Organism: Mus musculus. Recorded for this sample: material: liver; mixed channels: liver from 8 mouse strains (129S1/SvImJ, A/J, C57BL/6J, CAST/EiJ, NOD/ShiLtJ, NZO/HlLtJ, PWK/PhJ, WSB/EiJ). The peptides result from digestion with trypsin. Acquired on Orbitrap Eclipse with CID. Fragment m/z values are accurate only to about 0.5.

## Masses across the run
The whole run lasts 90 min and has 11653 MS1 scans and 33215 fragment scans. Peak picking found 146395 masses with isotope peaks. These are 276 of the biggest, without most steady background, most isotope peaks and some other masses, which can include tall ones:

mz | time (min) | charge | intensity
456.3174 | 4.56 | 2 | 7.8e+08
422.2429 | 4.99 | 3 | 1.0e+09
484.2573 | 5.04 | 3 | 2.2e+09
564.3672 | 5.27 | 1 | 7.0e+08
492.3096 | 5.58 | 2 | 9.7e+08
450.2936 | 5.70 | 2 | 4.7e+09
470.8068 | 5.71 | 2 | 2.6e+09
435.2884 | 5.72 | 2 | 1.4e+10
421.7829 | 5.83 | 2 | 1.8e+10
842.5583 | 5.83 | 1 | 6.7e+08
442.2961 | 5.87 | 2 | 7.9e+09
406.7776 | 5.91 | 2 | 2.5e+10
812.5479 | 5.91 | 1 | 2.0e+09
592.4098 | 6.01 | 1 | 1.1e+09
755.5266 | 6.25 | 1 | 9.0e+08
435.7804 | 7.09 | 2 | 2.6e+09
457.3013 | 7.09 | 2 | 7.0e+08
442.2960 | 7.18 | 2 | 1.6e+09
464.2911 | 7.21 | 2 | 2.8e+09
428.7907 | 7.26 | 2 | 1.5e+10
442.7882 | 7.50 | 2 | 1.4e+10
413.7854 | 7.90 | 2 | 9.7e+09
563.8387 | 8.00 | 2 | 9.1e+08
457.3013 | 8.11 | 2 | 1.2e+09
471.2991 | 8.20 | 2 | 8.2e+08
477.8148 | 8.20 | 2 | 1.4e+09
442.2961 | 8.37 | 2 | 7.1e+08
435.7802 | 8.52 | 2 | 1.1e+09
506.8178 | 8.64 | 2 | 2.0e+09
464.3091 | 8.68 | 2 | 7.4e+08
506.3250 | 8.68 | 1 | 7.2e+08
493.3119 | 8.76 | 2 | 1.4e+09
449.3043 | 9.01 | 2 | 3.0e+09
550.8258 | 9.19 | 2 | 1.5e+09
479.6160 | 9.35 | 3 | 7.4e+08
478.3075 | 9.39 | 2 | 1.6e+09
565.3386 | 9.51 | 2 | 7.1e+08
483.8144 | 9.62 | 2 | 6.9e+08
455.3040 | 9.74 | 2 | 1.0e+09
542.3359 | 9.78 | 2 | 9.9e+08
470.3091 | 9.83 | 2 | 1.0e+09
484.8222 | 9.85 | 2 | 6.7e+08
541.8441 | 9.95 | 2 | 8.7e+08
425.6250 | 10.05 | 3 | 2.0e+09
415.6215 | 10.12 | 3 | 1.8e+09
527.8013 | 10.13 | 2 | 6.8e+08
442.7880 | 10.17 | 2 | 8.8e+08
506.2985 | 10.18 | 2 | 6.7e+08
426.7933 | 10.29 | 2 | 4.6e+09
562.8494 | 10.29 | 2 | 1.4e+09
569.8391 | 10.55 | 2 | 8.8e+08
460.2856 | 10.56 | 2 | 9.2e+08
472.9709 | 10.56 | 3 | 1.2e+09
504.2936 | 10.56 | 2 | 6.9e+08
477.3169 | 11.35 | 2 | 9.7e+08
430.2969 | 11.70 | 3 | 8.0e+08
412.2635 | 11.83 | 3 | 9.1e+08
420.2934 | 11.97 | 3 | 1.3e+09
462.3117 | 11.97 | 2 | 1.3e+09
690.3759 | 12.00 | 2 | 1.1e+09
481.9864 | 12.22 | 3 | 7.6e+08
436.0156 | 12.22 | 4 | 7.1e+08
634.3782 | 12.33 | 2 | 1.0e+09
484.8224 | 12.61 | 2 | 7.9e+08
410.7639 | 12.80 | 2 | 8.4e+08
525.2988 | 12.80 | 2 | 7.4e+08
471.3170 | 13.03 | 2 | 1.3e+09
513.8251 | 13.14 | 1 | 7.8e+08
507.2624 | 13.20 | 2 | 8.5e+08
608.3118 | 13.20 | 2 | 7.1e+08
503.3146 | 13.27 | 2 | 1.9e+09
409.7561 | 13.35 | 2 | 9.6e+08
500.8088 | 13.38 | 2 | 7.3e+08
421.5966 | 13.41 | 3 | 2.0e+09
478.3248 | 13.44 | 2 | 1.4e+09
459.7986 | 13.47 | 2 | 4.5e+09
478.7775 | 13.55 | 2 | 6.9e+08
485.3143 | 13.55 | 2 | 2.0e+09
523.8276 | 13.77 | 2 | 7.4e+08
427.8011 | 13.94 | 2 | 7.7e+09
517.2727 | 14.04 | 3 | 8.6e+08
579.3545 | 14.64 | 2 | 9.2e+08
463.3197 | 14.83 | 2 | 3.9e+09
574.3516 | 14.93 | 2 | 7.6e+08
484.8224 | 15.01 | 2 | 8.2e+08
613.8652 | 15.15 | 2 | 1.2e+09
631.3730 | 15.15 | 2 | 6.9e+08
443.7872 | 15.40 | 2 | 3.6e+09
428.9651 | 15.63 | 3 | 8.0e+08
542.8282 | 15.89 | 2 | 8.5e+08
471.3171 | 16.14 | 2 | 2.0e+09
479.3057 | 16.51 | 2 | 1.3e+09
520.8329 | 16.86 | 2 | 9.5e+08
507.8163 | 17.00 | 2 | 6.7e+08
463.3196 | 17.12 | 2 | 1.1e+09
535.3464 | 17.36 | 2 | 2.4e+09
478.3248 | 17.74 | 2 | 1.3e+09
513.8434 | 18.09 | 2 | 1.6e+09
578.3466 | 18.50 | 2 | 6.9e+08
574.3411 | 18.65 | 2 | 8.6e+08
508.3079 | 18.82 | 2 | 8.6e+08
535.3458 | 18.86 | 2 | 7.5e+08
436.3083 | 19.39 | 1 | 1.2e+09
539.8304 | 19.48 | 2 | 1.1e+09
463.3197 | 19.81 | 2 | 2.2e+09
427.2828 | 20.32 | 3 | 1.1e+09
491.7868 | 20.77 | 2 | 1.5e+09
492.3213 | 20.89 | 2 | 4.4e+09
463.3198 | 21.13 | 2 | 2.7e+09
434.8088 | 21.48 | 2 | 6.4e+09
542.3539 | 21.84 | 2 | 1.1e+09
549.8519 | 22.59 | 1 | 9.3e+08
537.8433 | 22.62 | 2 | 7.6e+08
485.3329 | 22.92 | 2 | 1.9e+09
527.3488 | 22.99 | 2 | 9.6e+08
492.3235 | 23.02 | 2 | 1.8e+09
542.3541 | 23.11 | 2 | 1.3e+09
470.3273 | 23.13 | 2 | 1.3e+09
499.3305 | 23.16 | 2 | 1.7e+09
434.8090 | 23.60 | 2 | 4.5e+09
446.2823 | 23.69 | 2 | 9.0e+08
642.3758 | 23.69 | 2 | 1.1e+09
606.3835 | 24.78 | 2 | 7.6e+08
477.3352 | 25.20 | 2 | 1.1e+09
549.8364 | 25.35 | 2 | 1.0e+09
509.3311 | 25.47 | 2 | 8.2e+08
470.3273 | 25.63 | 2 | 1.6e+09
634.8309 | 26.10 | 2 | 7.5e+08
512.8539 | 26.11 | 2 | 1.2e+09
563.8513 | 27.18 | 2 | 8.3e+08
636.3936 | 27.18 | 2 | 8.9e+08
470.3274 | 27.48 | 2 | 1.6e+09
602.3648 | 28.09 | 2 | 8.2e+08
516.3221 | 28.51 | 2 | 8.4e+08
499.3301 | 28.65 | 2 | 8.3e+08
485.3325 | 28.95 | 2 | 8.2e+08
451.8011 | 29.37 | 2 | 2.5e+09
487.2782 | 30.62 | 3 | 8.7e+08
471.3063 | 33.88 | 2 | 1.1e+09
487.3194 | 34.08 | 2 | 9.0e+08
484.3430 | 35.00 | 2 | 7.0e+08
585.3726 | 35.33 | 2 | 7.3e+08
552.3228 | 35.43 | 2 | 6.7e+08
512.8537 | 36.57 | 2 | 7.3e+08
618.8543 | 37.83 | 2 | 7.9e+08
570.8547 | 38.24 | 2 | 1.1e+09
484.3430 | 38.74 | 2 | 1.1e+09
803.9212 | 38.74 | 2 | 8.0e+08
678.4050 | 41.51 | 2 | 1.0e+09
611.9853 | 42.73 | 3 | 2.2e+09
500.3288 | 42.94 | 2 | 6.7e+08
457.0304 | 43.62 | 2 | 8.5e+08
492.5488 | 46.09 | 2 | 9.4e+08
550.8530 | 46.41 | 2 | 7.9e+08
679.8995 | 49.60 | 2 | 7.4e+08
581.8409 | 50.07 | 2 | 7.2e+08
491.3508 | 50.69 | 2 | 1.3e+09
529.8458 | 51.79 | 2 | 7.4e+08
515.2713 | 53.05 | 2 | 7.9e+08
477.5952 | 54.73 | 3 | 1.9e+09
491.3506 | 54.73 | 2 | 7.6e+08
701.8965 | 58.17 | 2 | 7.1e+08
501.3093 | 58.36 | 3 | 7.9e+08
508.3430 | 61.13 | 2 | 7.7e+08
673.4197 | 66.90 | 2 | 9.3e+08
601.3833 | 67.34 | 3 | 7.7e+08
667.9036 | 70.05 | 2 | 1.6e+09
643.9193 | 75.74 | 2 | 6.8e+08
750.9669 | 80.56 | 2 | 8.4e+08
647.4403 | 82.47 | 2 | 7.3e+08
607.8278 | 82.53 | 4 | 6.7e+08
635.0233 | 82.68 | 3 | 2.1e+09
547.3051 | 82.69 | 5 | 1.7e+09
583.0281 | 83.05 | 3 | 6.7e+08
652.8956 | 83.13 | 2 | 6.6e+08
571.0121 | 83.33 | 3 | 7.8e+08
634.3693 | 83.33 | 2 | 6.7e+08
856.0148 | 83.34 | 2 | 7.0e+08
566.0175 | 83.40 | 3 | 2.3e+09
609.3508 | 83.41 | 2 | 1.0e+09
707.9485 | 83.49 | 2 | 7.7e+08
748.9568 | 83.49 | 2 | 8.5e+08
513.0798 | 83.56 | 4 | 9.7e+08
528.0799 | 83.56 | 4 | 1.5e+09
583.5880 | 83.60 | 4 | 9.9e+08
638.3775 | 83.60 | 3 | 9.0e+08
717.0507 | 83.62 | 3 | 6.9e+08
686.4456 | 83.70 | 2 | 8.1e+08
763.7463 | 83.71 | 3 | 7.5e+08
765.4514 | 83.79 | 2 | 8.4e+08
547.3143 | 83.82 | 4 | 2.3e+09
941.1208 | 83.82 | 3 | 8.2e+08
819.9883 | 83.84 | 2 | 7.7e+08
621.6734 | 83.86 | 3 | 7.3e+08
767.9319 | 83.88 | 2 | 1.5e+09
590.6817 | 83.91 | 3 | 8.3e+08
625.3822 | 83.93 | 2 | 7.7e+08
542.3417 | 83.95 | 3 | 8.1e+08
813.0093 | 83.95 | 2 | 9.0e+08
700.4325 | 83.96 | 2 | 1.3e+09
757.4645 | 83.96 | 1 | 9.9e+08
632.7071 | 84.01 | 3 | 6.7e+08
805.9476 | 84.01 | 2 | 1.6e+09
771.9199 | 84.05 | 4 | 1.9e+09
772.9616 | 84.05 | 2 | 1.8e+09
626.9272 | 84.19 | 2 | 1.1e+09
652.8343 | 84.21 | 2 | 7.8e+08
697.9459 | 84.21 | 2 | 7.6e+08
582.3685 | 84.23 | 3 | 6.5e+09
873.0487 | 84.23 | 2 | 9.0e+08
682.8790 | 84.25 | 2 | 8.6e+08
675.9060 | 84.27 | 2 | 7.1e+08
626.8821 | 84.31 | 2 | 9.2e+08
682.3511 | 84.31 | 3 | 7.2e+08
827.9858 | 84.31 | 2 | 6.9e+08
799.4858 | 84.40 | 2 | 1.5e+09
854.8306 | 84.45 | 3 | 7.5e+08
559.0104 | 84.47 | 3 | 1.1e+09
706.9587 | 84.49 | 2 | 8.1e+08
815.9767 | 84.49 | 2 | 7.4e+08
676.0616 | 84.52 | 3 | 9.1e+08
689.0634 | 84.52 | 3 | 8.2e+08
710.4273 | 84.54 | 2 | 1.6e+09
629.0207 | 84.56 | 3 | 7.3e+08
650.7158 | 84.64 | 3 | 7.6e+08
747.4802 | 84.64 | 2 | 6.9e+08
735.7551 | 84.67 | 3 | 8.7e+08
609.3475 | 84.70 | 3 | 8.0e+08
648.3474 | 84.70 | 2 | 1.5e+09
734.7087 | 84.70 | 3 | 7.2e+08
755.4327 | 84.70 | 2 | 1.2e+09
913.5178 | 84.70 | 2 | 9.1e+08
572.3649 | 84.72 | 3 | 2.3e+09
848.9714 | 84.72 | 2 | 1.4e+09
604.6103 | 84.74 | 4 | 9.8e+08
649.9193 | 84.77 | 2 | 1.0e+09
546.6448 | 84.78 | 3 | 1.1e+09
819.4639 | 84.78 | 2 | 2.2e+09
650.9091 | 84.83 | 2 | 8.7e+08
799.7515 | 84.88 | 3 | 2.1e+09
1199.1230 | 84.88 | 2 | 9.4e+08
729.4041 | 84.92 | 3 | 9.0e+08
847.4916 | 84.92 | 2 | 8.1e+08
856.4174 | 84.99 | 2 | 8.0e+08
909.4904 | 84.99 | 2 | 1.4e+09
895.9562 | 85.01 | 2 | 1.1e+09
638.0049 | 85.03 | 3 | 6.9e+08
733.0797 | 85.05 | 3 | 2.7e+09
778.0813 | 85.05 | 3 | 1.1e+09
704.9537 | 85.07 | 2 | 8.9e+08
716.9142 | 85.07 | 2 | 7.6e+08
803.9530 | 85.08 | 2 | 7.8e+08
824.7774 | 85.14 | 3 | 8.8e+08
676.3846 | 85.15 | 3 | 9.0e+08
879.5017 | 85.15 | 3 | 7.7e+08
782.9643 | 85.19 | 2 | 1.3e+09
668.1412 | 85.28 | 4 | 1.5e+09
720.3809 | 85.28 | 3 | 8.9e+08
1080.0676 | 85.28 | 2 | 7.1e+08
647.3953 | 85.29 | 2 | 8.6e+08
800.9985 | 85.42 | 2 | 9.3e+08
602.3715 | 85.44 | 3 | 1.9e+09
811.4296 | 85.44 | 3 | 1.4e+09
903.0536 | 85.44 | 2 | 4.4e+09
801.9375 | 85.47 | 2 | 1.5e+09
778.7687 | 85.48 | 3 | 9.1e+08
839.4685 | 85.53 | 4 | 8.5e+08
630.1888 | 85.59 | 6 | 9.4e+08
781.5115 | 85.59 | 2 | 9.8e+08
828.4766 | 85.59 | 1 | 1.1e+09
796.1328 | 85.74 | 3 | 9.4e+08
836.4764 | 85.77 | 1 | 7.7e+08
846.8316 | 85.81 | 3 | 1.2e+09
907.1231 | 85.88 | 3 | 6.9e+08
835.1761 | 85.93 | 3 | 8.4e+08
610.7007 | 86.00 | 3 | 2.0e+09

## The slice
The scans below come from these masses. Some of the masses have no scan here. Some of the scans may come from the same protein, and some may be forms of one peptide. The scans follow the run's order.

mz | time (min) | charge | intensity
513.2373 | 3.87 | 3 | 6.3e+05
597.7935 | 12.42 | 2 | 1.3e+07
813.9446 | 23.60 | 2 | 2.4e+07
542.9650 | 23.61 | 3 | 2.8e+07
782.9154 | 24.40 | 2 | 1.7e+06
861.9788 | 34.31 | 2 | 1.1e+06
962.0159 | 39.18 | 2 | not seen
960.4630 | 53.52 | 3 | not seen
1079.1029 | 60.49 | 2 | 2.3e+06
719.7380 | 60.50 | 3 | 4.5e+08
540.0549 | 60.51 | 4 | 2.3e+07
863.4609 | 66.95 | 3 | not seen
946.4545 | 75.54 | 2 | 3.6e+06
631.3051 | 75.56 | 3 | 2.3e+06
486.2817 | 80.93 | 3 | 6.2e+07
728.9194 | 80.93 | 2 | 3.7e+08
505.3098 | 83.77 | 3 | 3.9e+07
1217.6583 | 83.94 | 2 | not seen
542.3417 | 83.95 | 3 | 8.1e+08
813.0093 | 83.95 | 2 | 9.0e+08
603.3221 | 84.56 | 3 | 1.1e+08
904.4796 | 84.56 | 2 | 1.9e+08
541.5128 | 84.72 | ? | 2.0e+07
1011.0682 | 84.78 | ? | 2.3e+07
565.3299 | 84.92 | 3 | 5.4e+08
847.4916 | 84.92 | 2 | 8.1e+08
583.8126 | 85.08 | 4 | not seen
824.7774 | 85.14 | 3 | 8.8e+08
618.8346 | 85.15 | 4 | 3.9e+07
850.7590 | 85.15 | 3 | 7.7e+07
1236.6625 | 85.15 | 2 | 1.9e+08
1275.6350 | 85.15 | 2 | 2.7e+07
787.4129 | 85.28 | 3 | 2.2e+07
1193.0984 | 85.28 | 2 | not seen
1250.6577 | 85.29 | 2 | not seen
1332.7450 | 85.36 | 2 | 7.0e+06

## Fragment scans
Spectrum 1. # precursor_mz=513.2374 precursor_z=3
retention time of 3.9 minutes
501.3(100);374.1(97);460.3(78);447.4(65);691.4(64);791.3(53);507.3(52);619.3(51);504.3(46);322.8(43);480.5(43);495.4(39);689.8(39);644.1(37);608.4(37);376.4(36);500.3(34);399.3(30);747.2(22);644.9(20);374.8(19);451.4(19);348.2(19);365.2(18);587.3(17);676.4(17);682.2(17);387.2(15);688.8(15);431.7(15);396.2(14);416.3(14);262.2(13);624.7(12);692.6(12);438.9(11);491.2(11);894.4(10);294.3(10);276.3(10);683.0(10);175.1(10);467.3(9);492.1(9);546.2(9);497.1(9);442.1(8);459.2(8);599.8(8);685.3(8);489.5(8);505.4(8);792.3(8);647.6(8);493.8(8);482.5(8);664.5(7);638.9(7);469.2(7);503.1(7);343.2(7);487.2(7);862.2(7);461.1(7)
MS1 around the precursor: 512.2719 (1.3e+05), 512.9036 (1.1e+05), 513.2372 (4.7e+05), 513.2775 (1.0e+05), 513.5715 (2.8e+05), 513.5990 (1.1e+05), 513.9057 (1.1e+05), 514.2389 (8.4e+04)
Fragment ions: 175.1 [y1], 262.2 [y2], 294.3 [y5^2+], 322.8 [y6^2+], 348.2 [a1], 374.1 [y7^2+], 376.4 [b1], 387.2 [b6-18^2+], 396.2 [b6^2+], 399.3 [y3], 431.7 [y8^2+], 438.9 [b7-18^2+], 447.4 [b2], 451.4 [y9-18^2+], 460.3 [y9^2+], 467.3 [b8-18^2+], 500.3 [y4], 504.3 [b3], 505.4 [b3 isotope], 507.3 [parent-18^3+], 546.2 [y11^2+], 587.3 [y5], 619.3 [b4], 638.9 [b11^2+], 644.1 [y6], 676.4 [b5], 682.2 [b12^2+], 747.2 [y7], 791.3 [b6], 792.3 [b6 isotope], 862.2 [y8], 894.4 [b7]
Peptide: (+304.21)-AAGDGDCGSTHSR
P(correct): 0.99
Other candidates: none found
From: Triokinase/FMN cyclase (Tkfc, Q8VC30)

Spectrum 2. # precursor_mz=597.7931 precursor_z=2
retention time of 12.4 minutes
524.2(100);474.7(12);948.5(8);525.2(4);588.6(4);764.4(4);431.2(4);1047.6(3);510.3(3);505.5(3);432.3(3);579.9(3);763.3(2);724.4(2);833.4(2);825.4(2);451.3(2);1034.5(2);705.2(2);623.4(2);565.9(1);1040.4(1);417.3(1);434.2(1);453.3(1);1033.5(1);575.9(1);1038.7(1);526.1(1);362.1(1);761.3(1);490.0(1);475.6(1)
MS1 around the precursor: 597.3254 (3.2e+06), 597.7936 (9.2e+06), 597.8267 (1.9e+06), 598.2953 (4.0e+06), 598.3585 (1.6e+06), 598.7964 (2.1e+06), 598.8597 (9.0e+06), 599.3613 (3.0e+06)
Fragment ions: 474.7 [b6^2+], 505.5 [b2], 833.4 [b5], 948.5 [b6], 1047.6 [b7]
Peptide: (+304.21)-EAAEQDVE
P(correct): 0.90
Other candidates: none found
From: Large ribosomal subunit protein eL13 (Rpl13, P47963)

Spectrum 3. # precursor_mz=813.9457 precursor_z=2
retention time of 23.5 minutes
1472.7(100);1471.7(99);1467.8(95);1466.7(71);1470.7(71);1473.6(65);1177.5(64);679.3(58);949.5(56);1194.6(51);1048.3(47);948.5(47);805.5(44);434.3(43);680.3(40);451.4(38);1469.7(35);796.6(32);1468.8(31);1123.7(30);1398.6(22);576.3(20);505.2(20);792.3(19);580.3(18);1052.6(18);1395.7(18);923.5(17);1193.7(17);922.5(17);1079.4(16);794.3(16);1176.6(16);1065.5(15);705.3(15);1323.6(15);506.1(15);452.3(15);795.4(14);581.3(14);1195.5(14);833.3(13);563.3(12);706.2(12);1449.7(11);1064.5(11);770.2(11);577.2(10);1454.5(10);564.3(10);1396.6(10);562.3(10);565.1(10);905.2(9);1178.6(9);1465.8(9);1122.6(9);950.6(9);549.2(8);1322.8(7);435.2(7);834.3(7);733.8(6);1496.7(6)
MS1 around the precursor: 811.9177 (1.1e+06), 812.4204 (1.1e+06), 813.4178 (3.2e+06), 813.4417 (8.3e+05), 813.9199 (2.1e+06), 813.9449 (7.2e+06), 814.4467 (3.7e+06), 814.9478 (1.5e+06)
Relative to scan 2, this peptide measures about 432.31 Da heavier. Recurring here: that scan's b2, b5 and b6.
Fragment ions: 434.3 [b1], 435.2 [b1 isotope], 451.4 [y1], 452.3 [y1 isotope], 505.2 [b2], 563.3 [y2-17], 576.3 [b3], 580.3 [y2], 679.3 [y3], 705.3 [b4], 794.3 [y4], 833.3 [b5], 834.3 [b5 isotope], 922.5 [y5], 948.5 [b6], 1122.6 [y7], 1176.6 [b8], 1193.7 [y8]
Peptide: (+304.21)-EAAEQDVEK(+304.21)
P(correct): 0.99
Other candidates: none found
From: Large ribosomal subunit protein eL13 (Rpl13, P47963)

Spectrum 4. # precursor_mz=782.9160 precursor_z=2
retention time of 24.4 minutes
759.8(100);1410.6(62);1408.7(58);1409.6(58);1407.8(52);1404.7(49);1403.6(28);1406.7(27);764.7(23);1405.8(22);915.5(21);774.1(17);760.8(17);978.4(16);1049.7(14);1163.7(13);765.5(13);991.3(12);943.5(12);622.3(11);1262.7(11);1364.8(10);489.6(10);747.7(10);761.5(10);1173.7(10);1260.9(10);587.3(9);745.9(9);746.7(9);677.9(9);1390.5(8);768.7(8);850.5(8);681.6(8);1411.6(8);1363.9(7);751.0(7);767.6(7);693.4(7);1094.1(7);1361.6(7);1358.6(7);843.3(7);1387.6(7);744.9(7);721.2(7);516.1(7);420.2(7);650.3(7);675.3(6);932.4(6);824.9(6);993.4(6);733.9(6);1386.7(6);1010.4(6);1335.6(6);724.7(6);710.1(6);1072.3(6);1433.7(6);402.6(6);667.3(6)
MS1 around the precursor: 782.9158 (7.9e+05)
Fragment ions: 420.2 [b1], 587.3 [y5], 622.3 [a3], 650.3 [b3], 774.1 [parent-18^2+], 850.5 [b5], 915.5 [y8], 978.4 [b6], 1163.7 [b8], 1262.7 [b9]
Peptide: (+304.21)-S(+27.99)TESLQANVQR
P(correct): 0.20
Other candidates: (+304.21)-STES(+27.99)LQANVQR [0.10]; (+304.21)-ST(+27.99)ESLQANVQR [0.10]; other [0.60]
The doubt is over which residue is modified.
From: Large ribosomal subunit protein eL13 (Rpl13, P47963), if the peptide is right

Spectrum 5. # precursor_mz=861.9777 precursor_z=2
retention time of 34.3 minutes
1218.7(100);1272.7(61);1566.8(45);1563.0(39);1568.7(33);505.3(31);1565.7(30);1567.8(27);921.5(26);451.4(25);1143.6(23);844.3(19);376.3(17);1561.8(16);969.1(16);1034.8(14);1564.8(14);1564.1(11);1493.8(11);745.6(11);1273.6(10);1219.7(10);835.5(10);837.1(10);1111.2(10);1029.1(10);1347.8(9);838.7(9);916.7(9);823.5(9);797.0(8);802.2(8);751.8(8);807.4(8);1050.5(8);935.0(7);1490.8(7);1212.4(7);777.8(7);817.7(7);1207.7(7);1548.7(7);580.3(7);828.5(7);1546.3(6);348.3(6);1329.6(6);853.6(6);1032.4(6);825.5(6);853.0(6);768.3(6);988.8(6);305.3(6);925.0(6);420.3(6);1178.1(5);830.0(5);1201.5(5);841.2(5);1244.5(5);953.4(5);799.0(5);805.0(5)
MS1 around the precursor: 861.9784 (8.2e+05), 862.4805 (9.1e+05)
Fragment ions: 348.3 [a1], 376.3 [b1], 451.4 [y1], 505.3 [b2], 580.3 [y2], 807.4 [y4], 853.0 [parent-18^2+], 916.7 [b6], 921.5 [y5], 1050.5 [y6], 1143.6 [b8], 1218.7 [y8], 1219.7 [y8 isotope], 1272.7 [b9], 1273.6 [b9 isotope], 1347.8 [y9]
Peptide: (+304.21)-AEPAENNLEK(+304.21)
P(correct): 0.99
Other candidates: none found
From: Aquaporin-9 (Aqp9, Q9JJJ3)

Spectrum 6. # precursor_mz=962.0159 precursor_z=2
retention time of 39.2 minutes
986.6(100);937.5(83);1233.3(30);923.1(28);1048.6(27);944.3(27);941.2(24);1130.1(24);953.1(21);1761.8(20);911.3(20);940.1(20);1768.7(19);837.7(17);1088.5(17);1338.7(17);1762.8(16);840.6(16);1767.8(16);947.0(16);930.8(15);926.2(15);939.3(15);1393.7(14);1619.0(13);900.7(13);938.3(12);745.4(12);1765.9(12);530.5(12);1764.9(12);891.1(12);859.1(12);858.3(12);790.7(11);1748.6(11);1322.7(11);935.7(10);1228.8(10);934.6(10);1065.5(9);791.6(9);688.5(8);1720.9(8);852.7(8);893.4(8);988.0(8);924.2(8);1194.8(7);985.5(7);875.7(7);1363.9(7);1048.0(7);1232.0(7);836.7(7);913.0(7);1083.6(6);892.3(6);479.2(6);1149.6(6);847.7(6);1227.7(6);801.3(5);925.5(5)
Fragment ions: 530.5 [b2], 688.5 [y13-18^2+], 858.3 [b5], 937.5 [y9], 938.3 [y9 isotope], 953.1 [parent-18^2+], 986.6 [b6], 1048.6 [y10-17], 1065.5 [y10], 1083.6 [b7], 1322.7 [y12], 1338.7 [b10], 1393.7 [y13], 1720.9 [a14]
Peptide: (+304.21)-PQAQEQPPASPEALR
P(correct): 0.99
Other candidates: none found
From: Proline dehydrogenase 1, mitochondrial (Prodh, Q9WU79)

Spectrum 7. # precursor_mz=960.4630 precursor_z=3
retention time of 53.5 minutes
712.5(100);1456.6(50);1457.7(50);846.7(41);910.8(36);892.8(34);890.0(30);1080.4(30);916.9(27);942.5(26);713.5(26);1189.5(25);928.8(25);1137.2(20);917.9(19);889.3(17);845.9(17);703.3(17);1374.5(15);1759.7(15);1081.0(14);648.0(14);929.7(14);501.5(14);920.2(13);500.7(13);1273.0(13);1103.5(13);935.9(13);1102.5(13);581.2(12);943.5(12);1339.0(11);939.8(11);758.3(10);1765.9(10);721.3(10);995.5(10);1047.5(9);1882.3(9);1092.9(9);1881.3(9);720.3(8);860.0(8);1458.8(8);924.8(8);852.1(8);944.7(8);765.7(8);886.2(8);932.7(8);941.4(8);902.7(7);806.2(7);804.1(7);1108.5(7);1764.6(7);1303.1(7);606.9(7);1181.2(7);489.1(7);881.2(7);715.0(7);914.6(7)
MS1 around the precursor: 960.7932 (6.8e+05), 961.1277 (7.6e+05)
Fragment ions: 500.7 [b7^2+], 703.3 [y7-18 or b11-18^2+], 712.5 [b11^2+], 721.3 [y7], 845.9 [b14^2+], 886.2 [b6], 889.3 [b15^2+], 1080.4 [b19^2+ or b8-17], 1102.5 [y11], 1137.2 [b20^2+], 1189.5 [y12], 1273.0 [b23^2+], 1339.0 [b24^2+], 1374.5 [b25^2+], 1456.6 [y15], 1457.7 [y15 isotope]
Peptide: (+304.21)-GTHN(+0.98)GNNPPTQPGLSPNGLNSGQMAN
P(correct): 0.35
Other candidates: other [0.65]
From: Hepatic sodium/bile acid cotransporter (Slc10a1, O08705), if the peptide is right

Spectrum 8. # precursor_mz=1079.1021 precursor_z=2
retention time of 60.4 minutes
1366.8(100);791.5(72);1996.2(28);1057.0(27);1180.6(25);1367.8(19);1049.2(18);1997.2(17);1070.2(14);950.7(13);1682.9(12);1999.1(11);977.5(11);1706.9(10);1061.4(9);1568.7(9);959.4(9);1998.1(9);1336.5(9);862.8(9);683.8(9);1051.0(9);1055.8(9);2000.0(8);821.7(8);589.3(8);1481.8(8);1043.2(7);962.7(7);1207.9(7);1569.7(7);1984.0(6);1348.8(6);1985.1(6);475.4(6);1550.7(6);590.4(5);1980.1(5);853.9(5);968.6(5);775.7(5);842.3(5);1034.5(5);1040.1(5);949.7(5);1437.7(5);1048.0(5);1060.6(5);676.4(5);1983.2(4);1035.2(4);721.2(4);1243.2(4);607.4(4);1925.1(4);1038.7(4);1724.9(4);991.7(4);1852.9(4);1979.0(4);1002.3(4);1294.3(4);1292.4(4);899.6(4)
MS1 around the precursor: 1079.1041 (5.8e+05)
Fragment ions: 475.4 [b2], 607.4 [y2], 676.4 [b4], 683.8 [y9^2+], 791.5 [b5], 821.7 [y4], 949.7 [a7], 950.7 [y5], 959.4 [b7-18], 977.5 [b7], 1060.6 [b8-18], 1070.2 [parent-18^2+], 1180.6 [y7], 1336.5 [b10], 1348.8 [y9-18], 1366.8 [y9], 1367.8 [y9 isotope], 1437.7 [b11], 1481.8 [y10], 1568.7 [y11], 1569.7 [y11 isotope], 1682.9 [y12], 1706.9 [b13]
Peptide: (+304.21)-GLNSDSVTEETLRK(+304.21)
P(correct): 0.99
Other candidates: none found
From: Carbamoyl-phosphate synthase [ammonia], mitochondrial (Cps1, Q8C196)

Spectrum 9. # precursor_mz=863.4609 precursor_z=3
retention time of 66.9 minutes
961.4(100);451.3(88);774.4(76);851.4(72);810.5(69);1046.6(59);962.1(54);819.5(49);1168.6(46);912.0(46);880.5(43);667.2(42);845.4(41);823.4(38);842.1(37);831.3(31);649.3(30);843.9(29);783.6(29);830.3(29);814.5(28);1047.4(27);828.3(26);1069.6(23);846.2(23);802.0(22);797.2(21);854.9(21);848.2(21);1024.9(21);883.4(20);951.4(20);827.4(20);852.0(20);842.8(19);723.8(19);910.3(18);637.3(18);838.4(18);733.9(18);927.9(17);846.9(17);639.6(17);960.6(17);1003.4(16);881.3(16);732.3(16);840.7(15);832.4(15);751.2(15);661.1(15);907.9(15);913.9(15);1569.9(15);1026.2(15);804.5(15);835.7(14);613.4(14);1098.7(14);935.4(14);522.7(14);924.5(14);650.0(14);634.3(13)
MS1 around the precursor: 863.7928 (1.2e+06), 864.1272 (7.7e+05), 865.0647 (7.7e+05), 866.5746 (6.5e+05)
Fragment ions: 451.3 [y1], 667.2 [y3], 774.4 [b5], 802.0 [y14-18^2+], 810.5 [b14-18^2+], 819.5 [b14^2+], 823.4 [y5], 854.9 [b15^2+], 880.5 [y6], 881.3 [y6 isotope], 883.4 [b16^2+], 907.9 [y16^2+], 912.0 [b17^2+], 951.4 [y7], 961.4 [b18^2+], 1026.2 [b19^2+], 1069.6 [b20^2+ or a8], 1168.6 [b9]
Peptide: (+304.21)-AAPTEPPEAPEATAAGGVT(+27.99)SK(+304.21)
P(correct): 0.25
Other candidates: (+304.21)-AAPTEPPEAPEATAAGGVTS(+27.99)K(+304.21) [0.10]; other [0.65]
The doubt is over which residue is modified.
From: Triokinase/FMN cyclase (Tkfc, Q8VC30), if the peptide is right

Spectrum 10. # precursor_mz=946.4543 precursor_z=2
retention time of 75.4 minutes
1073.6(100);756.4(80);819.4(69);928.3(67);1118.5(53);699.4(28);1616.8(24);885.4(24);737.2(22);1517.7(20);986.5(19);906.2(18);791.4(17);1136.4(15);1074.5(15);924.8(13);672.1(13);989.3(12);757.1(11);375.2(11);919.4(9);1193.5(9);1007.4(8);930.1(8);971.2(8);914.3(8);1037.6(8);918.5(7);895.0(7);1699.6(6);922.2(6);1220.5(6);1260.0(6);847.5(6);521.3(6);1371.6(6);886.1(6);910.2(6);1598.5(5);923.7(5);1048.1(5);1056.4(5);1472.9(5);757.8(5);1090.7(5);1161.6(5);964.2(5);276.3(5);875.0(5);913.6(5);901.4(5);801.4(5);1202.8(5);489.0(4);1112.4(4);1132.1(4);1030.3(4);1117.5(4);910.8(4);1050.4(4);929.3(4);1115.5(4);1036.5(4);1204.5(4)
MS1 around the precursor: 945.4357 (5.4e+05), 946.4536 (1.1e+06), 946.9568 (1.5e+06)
Fragment ions: 276.3 [y2], 375.2 [y3], 521.3 [b2], 672.1 [b3], 699.4 [y6], 737.2 [y13^2+], 756.4 [y7], 791.4 [a4], 801.4 [b4-18], 819.4 [b4], 885.4 [y8], 906.2 [b5], 986.5 [y9], 989.3 [b6-18], 1007.4 [b6], 1056.4 [y10-17], 1073.6 [y10], 1074.5 [y10 isotope], 1118.5 [b7-18], 1136.4 [b7], 1193.5 [b8], 1202.8 [y11-18], 1220.5 [y11], 1371.6 [y12], 1517.7 [b11], 1616.8 [b12], 1699.6 [b13-18]
Peptide: (+304.21)-DTC(+47.98)FSTEGPNLVTR
P(correct): 0.90
Other candidates: none found
From: Albumin (Alb, P07724)

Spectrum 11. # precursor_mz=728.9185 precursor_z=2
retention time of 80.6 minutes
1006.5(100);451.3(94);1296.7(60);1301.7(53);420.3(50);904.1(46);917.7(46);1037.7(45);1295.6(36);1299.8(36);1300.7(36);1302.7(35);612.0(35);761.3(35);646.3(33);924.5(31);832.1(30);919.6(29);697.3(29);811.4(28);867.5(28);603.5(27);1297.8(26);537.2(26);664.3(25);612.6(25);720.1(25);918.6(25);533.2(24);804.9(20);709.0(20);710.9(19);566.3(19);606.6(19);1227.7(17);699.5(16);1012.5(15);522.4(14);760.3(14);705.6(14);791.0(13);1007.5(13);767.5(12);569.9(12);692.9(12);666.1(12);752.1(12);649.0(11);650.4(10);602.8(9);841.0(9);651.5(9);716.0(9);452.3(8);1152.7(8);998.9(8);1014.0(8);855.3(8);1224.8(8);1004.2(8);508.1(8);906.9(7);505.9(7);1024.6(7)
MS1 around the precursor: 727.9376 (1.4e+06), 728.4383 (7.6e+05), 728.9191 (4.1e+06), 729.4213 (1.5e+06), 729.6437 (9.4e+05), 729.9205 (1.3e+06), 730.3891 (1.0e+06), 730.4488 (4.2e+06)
Fragment ions: 420.3 [b1], 451.3 [y1], 452.3 [y1 isotope], 533.2 [b2], 566.3 [y2], 646.3 [b3], 697.3 [y3], 720.1 [parent-18^2+], 760.3 [b4], 811.4 [y4], 924.5 [y5], 1006.5 [b6], 1007.5 [b6 isotope], 1037.7 [y6]
Peptide: (+304.21)-DILNMDK(+304.21)
P(correct): 0.99
Other candidates: none found
From: Carbamoyl-phosphate synthase [ammonia], mitochondrial (Cps1, Q8C196)

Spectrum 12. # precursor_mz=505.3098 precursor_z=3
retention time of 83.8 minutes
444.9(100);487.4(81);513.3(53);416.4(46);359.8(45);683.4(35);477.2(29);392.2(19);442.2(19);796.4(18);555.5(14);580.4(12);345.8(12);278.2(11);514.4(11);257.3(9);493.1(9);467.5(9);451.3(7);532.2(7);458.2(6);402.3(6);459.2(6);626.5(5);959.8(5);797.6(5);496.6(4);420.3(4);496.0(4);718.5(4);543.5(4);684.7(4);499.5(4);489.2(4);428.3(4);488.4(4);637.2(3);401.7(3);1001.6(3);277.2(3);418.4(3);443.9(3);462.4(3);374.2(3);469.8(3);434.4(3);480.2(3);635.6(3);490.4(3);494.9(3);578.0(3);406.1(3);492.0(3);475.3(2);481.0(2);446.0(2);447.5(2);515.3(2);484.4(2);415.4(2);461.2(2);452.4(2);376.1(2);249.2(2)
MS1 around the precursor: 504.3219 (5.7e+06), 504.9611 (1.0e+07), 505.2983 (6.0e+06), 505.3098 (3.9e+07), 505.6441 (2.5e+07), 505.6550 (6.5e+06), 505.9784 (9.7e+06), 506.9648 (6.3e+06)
Fragment ions: 257.3 [y5^2+], 278.2 [b2^2+], 359.8 [b3^2+], 416.4 [y4], 442.2 [b1], 444.9 [b5^2+], 513.3 [y5], 514.4 [y5 isotope], 555.5 [b2], 626.5 [y6], 683.4 [y7], 718.5 [b3], 796.4 [y8], 797.6 [y8 isotope], 1001.6 [b6]
Peptide: (+304.21)-HIYLGLPAAVR
P(correct): 0.99
Other candidates: none found
From: Solute carrier organic anion transporter family member 1A1 (Slco1a1, Q9QXZ6)

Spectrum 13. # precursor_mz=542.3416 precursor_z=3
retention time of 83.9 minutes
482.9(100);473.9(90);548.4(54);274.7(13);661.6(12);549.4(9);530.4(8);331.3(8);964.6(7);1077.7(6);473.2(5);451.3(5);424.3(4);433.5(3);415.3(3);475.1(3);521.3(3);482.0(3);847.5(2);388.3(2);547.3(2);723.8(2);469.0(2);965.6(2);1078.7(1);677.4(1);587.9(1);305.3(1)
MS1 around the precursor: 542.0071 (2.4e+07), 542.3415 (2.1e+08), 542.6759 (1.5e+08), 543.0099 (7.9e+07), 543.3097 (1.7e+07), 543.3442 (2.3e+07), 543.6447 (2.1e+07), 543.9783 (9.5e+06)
Fragment ions: 274.7 [y2^2+], 331.3 [y3^2+], 415.3 [y5-18^2+], 433.5 [b6^2+], 451.3 [y1], 473.9 [b7-18^2+], 482.9 [b7^2+], 530.4 [b8-18^2+ or y2-18], 548.4 [y2], 549.4 [y2 isotope], 661.6 [y3], 677.4 [b4], 964.6 [b7], 965.6 [b7 isotope], 1077.7 [b8], 1078.7 [b8 isotope]
Peptide: (+304.21)-GTTITSVLPK(+304.21)
P(correct): 0.99
Other candidates: none found
From: Carbamoyl-phosphate synthase [ammonia], mitochondrial (Cps1, Q8C196)

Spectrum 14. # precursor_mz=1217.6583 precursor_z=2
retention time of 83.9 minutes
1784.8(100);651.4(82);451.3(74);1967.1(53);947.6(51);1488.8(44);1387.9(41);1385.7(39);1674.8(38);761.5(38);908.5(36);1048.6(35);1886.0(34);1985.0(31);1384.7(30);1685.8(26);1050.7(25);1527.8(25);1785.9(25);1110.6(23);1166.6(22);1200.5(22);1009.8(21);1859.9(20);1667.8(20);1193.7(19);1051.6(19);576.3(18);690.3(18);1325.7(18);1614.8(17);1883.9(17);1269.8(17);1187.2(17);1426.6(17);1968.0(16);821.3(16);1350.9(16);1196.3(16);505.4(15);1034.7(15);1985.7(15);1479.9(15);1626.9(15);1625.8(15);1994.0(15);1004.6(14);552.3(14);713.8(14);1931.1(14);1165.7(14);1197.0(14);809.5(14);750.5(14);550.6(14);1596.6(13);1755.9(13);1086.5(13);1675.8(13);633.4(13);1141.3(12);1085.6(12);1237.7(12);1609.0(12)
Fragment ions: 451.3 [y1], 552.3 [y2], 809.5 [y4 or b5-18], 1050.7 [y6], 1051.6 [y6 isotope], 1085.6 [b7], 1165.7 [y7], 1269.8 [b9], 1384.7 [b10], 1609.0 [b12-17], 1625.8 [b12], 1626.9 [b12 isotope]
Peptide: (+304.21)-HSQAVEELADQLEQTK(+304.21)
P(correct): 0.90
Other candidates: none found
From: Myosin-9 (Myh9, Q8VDD5)

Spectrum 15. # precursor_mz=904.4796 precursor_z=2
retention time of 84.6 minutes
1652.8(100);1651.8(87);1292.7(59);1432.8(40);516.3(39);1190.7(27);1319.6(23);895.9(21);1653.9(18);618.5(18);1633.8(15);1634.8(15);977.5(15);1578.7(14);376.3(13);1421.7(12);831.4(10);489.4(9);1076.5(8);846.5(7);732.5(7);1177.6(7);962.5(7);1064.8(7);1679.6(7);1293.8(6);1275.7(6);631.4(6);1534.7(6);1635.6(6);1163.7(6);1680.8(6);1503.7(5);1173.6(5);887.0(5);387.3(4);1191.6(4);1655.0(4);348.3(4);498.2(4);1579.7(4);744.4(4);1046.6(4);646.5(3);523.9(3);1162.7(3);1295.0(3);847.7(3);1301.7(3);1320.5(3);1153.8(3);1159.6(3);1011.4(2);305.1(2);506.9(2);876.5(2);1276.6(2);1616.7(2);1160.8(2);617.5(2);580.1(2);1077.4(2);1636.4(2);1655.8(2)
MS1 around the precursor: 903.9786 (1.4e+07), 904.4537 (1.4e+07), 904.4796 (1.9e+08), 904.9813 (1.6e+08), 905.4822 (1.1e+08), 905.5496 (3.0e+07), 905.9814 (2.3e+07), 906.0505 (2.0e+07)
Fragment ions: 348.3 [a1], 376.3 [b1], 387.3 [y3], 489.4 [b2], 516.3 [y4], 618.5 [b3], 631.4 [y5], 732.5 [b4], 744.4 [y6], 831.4 [y7], 846.5 [b5], 962.5 [y8], 977.5 [b6], 1046.6 [b7-18], 1076.5 [y9], 1077.4 [y9 isotope], 1159.6 [b8-18], 1173.6 [y10-17], 1177.6 [b8], 1190.7 [y10], 1191.6 [y10 isotope], 1275.7 [b9-17], 1276.6 [b9-17 isotope], 1292.7 [b9], 1293.8 [b9 isotope], 1301.7 [y11-18], 1319.6 [y11], 1320.5 [y11 isotope], 1421.7 [b10], 1432.8 [y12], 1534.7 [b11], 1633.8 [b12], 1634.8 [b12 isotope]
Peptide: (+304.21)-ALENNMSLDEIVR
P(correct): 0.99
Other candidates: none found
From: Carbamoyl-phosphate synthase [ammonia], mitochondrial (Cps1, Q8C196)

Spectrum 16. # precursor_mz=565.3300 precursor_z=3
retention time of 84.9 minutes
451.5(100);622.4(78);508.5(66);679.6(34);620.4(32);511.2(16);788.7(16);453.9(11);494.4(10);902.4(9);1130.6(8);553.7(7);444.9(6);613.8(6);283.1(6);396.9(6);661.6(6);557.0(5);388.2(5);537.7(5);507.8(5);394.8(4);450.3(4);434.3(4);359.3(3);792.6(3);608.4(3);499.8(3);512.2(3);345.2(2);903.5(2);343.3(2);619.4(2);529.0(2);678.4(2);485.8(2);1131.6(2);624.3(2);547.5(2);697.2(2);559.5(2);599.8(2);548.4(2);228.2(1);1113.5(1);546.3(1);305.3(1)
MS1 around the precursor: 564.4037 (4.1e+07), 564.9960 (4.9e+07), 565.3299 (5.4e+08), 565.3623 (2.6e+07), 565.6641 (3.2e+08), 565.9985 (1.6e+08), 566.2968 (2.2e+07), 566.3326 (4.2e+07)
Fragment ions: 283.1 [y2^2+], 394.8 [b4^2+], 396.9 [y4^2+], 434.3 [b1], 444.9 [y5-18^2+], 451.5 [y1], 453.9 [y5^2+], 508.5 [b6^2+], 529.0 [y7-18^2+], 557.0 [b7-18^2+], 620.4 [b2], 622.4 [b8^2+], 661.6 [y3-18], 679.6 [y3], 788.7 [b4], 792.6 [y4], 902.4 [b5], 903.5 [b5 isotope], 1130.6 [b7], 1131.6 [b7 isotope]
Peptide: (+304.21)-EWPANLDLK(+304.21)
P(correct): 0.99
Other candidates: none found
From: Carbamoyl-phosphate synthase [ammonia], mitochondrial (Cps1, Q8C196)

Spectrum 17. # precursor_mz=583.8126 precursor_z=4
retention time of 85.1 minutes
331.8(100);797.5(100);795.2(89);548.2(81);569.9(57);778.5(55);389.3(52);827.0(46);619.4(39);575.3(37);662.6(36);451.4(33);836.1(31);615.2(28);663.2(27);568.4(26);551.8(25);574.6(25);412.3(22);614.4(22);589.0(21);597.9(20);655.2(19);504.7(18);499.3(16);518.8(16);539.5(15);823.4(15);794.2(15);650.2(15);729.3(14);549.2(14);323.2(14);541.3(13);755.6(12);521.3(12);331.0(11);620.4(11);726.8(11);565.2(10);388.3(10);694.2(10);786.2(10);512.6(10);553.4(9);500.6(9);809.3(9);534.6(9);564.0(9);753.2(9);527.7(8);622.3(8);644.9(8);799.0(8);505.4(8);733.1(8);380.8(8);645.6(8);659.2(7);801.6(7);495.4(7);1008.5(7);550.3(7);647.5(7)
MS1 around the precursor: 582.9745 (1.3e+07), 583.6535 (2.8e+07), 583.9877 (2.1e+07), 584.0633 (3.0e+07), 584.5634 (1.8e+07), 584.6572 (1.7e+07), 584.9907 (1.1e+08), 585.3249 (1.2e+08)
Fragment ions: 331.8 [y3^2+], 389.3 [y4^2+], 451.4 [y1], 539.5 [b7-18^2+], 548.2 [b7^2+], 565.2 [y2], 569.9 [y7^2+], 589.0 [b8-18^2+], 597.9 [b8^2+], 619.4 [y8^2+], 662.6 [y3], 663.2 [y9^2+], 694.2 [b3], 726.8 [y10^2+], 755.6 [y11^2+], 778.5 [b11^2+], 823.4 [b4], 827.0 [b12-18^2+], 836.1 [b12^2+], 1008.5 [b6]
Peptide: (+304.21)-IEFEGQSVDFVDPNK(+304.21)
P(correct): 0.99
Other candidates: none found
From: Carbamoyl-phosphate synthase [ammonia], mitochondrial (Cps1, Q8C196)

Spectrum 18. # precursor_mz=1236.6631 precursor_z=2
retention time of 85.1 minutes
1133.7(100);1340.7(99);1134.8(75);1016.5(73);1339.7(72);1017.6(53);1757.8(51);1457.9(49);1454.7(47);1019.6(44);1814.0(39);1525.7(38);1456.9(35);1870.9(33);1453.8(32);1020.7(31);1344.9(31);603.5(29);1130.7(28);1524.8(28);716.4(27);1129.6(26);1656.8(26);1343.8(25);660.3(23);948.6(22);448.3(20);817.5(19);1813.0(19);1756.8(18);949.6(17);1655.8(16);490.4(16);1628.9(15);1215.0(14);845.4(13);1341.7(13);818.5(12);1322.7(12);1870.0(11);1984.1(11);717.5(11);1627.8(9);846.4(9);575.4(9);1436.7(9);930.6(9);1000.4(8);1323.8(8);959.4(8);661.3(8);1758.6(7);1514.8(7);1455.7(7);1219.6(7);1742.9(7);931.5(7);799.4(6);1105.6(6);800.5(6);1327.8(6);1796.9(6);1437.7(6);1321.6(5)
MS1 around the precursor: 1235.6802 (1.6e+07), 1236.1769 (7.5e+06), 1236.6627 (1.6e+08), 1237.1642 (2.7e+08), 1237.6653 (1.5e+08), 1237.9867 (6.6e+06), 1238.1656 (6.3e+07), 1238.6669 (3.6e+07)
Fragment ions: 448.3 [y4], 490.4 [b2], 575.4 [a3], 603.5 [b3], 660.3 [y6], 661.3 [y6 isotope], 716.4 [b4], 717.5 [b4 isotope], 799.4 [b5-18], 817.5 [b5], 818.5 [b5 isotope], 845.4 [y9], 930.6 [b6-18], 948.6 [b6], 949.6 [b6 isotope], 959.4 [y10], 1016.5 [y11], 1017.6 [y11 isotope], 1019.6 [b7], 1020.7 [b7 isotope], 1105.6 [a8], 1129.6 [y12], 1133.7 [b8], 1134.8 [b8 isotope], 1321.6 [y14-18], 1322.7 [y14-17], 1323.8 [y14-17 isotope], 1339.7 [y14], 1343.8 [b10], 1436.7 [y15-17], 1437.7 [y15-17 isotope], 1453.8 [y15], 1456.9 [b11], 1524.8 [y16], 1627.8 [b13], 1655.8 [y17], 1756.8 [y18], 1813.0 [b16], 1870.0 [y19]
Peptide: (+304.21)-GQILTMANPIIGNGGAPDTTAR
P(correct): 0.99
Other candidates: none found
From: Carbamoyl-phosphate synthase [ammonia], mitochondrial (Cps1, Q8C196)

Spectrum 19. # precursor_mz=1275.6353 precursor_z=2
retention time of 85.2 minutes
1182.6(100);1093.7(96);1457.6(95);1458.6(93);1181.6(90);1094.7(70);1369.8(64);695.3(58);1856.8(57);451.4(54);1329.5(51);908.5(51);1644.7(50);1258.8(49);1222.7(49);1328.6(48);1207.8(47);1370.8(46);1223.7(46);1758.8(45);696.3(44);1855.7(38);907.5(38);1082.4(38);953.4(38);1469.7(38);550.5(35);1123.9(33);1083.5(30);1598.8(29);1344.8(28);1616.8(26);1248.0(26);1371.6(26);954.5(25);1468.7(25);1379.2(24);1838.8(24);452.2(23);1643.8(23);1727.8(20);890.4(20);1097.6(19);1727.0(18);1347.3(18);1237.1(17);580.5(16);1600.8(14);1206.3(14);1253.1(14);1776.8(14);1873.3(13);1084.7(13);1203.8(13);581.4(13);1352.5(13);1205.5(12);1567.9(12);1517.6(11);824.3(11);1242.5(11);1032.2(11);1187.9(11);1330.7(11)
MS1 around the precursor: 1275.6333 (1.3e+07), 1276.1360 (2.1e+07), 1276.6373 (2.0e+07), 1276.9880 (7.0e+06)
Fragment ions: 451.4 [y1], 550.5 [y2], 580.5 [b2], 695.3 [b3], 824.3 [b4], 890.4 [y5-17], 907.5 [y5], 953.4 [b5], 954.5 [b5 isotope], 1082.4 [b6], 1083.5 [b6 isotope], 1093.7 [y6], 1094.7 [y6 isotope], 1181.6 [b7], 1222.7 [y7], 1223.7 [y7 isotope], 1328.6 [b8], 1369.8 [y8], 1370.8 [y8 isotope], 1457.6 [b9], 1458.6 [b9 isotope], 1468.7 [y9], 1643.8 [b10], 1727.0 [y11], 1727.8 [y11 isotope], 1838.8 [y12-17], 1855.7 [y12]
Peptide: (+304.21)-FQDEEEVFEWNNEVK(+304.21)
P(correct): 0.99
Other candidates: none found
From: Alpha-aminoadipic semialdehyde dehydrogenase (Aldh7a1, Q9DBF1)

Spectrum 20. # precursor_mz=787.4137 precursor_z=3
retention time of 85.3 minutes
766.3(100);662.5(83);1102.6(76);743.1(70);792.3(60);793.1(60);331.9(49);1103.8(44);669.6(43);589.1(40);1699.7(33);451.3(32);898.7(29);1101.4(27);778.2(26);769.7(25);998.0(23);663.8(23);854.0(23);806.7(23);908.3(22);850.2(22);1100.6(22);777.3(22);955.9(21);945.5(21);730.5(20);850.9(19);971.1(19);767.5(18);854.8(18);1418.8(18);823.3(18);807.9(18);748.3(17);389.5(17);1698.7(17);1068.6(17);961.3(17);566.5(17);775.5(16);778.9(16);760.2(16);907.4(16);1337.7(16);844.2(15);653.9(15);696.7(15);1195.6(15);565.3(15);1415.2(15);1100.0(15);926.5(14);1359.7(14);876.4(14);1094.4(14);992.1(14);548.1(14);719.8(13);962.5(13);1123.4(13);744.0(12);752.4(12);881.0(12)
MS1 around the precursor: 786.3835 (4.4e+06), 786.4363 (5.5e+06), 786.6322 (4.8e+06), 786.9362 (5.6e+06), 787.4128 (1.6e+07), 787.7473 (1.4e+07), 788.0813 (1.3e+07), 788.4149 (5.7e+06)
Relative to scan 17, the neutral mass is about 28.00 Da heavier. The peaks in common include that scan's b4, y1, y2, y3, y3^2+ and y4^2+. Shifted by that mass, divided by the ion's charge: scan 17's b11^2+ to 792.3, b12^2+ to 850.2, y11^2+ to 769.7.
Fragment ions: 331.9 [y3^2+], 389.5 [y4^2+], 451.3 [y1], 565.3 [y2], 662.5 [y3], 669.6 [b9^2+], 743.1 [b10^2+], 769.7 [y11^2+], 777.3 [y4], 792.3 [b11^2+], 823.3 [b4], 850.2 [b12^2+], 876.4 [y5], 898.7 [b13^2+ or y13-18^2+], 907.4 [y13^2+], 955.9 [b14^2+], 1123.4 [b7], 1337.7 [b9], 1698.7 [b12]
Peptide: (+304.21)-IEFEGQS(+27.99)VDFVDPNK(+304.21)
P(correct): 0.80
Other candidates: other [0.20]
From: Carbamoyl-phosphate synthase [ammonia], mitochondrial (Cps1, Q8C196), if the peptide is right

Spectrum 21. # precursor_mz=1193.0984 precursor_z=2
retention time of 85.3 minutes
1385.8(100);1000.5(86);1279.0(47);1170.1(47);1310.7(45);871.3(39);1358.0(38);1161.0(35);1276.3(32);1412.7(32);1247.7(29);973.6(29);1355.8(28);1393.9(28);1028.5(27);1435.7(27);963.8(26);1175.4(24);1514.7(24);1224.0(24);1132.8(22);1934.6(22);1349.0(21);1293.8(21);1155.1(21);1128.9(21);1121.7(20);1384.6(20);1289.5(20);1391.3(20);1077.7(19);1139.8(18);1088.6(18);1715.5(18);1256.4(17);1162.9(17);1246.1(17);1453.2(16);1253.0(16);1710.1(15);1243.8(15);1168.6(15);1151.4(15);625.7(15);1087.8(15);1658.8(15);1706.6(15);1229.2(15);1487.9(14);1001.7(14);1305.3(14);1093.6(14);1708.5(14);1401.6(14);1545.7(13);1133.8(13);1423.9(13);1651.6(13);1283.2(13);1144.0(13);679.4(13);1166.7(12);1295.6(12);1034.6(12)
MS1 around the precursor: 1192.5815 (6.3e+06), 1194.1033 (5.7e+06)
Fragment ions: 679.4 [y3], 871.3 [b5], 973.6 [y5], 1000.5 [b6], 1001.7 [b6 isotope], 1088.6 [y6], 1385.8 [y9], 1412.7 [b10], 1514.7 [y10], 1706.6 [b12]
Peptide: (+304.21)-TSAC(+57.02)FEPSLDYMVT(+27.99)K(+304.21)
P(correct): 0.40
Other candidates: other [0.60]
From: Carbamoyl-phosphate synthase [ammonia], mitochondrial (Cps1, Q8C196), if the peptide is right

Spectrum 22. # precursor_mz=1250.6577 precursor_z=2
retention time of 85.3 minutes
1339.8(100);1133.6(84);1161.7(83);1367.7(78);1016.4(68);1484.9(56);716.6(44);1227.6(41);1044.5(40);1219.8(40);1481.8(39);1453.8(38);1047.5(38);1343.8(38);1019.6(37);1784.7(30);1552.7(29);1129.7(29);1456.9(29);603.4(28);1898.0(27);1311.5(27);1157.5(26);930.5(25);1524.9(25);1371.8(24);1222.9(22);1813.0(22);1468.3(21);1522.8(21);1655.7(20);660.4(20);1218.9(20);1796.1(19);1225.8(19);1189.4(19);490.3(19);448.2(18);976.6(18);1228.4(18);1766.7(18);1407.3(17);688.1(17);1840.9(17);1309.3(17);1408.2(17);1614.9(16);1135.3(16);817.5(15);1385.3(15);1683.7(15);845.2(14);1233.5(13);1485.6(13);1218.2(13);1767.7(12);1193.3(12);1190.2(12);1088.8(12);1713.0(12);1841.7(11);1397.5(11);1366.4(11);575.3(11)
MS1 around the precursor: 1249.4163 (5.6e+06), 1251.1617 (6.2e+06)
Fragment ions: -
Peptide: no reliable match

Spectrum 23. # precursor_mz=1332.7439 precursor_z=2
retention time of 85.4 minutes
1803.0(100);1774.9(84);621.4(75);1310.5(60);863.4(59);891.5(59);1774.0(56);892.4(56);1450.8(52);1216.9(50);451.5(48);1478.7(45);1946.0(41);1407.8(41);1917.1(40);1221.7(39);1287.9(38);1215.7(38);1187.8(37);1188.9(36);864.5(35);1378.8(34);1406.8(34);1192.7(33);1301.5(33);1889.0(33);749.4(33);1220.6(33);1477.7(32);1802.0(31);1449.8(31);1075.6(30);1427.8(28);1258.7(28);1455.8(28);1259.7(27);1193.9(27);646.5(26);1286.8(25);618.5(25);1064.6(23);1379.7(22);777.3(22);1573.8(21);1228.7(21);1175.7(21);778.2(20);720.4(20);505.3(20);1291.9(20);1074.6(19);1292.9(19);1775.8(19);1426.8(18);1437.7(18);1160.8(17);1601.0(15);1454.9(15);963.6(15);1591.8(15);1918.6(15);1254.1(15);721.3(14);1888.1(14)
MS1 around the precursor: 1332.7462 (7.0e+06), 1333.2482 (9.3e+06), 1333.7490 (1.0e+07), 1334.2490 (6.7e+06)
Fragment ions: 451.5 [y1], 505.3 [b2], 618.5 [b3], 621.4 [y3], 646.5 [y9^2+], 720.4 [y4], 749.4 [b4], 863.4 [b5], 864.5 [b5 isotope], 963.6 [y6], 1064.6 [y7], 1074.6 [b7], 1175.7 [y8-17], 1187.8 [b8], 1192.7 [y8], 1193.9 [y8 isotope], 1258.7 [b9], 1259.7 [b9 isotope], 1291.9 [y9], 1292.9 [y9 isotope], 1406.8 [y10], 1454.9 [b11-18], 1455.8 [b11-17], 1477.7 [y11], 1573.8 [y12-17], 1601.0 [b12], 1802.0 [y14]
Peptide: (+304.21)-TVLMNPNIAS(+27.99)VQTNEVGLK(+304.21)
P(correct): 0.80
Other candidates: (+304.21)-T(+27.99)VLMNPNIASVQTNEVGLK(+304.21) [0.05]; other [0.15]
The doubt is over which residue is modified.
From: Carbamoyl-phosphate synthase [ammonia], mitochondrial (Cps1, Q8C196)

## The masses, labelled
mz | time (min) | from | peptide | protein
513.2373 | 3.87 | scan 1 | (+304.21)-AAGDGDCGSTHSR | Tkfc
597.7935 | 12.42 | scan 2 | (+304.21)-EAAEQDVE | Rpl13
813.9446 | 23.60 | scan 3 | (+304.21)-EAAEQDVEK(+304.21) | Rpl13
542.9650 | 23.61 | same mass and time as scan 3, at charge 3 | (+304.21)-EAAEQDVEK(+304.21) | Rpl13
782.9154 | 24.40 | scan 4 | (+304.21)-S(+27.99)TESLQANVQR (only a guess) | Rpl13, if the peptide is right
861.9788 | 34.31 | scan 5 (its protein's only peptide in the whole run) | (+304.21)-AEPAENNLEK(+304.21) | Aqp9 (rests on one peptide)
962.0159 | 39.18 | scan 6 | (+304.21)-PQAQEQPPASPEALR | Prodh
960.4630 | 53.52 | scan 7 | (+304.21)-GTHN(+0.98)GNNPPTQPGLSPNGLNSGQMAN (only a guess) | Slc10a1, if the peptide is right
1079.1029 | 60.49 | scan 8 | (+304.21)-GLNSDSVTEETLRK(+304.21) | Cps1
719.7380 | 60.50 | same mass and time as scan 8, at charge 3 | (+304.21)-GLNSDSVTEETLRK(+304.21) | Cps1
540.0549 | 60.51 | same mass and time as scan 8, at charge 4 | (+304.21)-GLNSDSVTEETLRK(+304.21) | Cps1
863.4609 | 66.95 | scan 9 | (+304.21)-AAPTEPPEAPEATAAGGVT(+27.99)SK(+304.21) (only a guess) | Tkfc, if the peptide is right
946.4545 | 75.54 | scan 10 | (+304.21)-DTC(+47.98)FSTEGPNLVTR | Alb
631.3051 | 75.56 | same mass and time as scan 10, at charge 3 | (+304.21)-DTC(+47.98)FSTEGPNLVTR | Alb
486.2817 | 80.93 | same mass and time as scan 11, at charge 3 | (+304.21)-DILNMDK(+304.21) | Cps1
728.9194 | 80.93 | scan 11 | (+304.21)-DILNMDK(+304.21) | Cps1
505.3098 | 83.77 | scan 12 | (+304.21)-HIYLGLPAAVR | Slco1a1
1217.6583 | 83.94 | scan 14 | (+304.21)-HSQAVEELADQLEQTK(+304.21) | Myh9
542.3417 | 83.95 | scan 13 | (+304.21)-GTTITSVLPK(+304.21) | Cps1
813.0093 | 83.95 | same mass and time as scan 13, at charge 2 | (+304.21)-GTTITSVLPK(+304.21) | Cps1
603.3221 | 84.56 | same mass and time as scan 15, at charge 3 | (+304.21)-ALENNMSLDEIVR | Cps1
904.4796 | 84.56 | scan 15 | (+304.21)-ALENNMSLDEIVR | Cps1
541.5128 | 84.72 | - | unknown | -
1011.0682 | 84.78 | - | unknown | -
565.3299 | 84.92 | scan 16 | (+304.21)-EWPANLDLK(+304.21) | Cps1
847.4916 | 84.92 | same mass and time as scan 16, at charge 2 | (+304.21)-EWPANLDLK(+304.21) | Cps1
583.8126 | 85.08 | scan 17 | (+304.21)-IEFEGQSVDFVDPNK(+304.21) | Cps1
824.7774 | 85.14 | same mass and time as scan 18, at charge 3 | (+304.21)-GQILTMANPIIGNGGAPDTTAR | Cps1
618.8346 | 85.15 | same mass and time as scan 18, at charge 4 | (+304.21)-GQILTMANPIIGNGGAPDTTAR | Cps1
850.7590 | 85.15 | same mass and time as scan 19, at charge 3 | (+304.21)-FQDEEEVFEWNNEVK(+304.21) | Aldh7a1
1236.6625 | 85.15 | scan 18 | (+304.21)-GQILTMANPIIGNGGAPDTTAR | Cps1
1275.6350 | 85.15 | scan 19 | (+304.21)-FQDEEEVFEWNNEVK(+304.21) | Aldh7a1
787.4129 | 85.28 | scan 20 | (+304.21)-IEFEGQS(+27.99)VDFVDPNK(+304.21) (uncertain) | Cps1, if the peptide is right
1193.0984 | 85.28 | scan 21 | (+304.21)-TSAC(+57.02)FEPSLDYMVT(+27.99)K(+304.21) (only a guess) | Cps1, if the peptide is right
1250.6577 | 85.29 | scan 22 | unknown | -
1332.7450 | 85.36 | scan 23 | (+304.21)-TVLMNPNIAS(+27.99)VQTNEVGLK(+304.21) (site uncertain) | Cps1

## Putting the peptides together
- Scans 2 and 3: 2 peptides of Large ribosomal subunit protein eL13 (Rpl13, P47963). These scans cover residues 201-209 of its 211 residues. Scan 4 may belong here too.
- Scans 8, 11, 13, 15, 16, 17, 18 and 23: 8 peptides of Carbamoyl-phosphate synthase [ammonia], mitochondrial (Cps1, Q8C196). These scans cover residues 91-112, 183-197, 403-412, 459-477, 832-840, 857-869, 883-889 and 893-906 of its 1500 residues. Scans 20 and 21 may belong here too.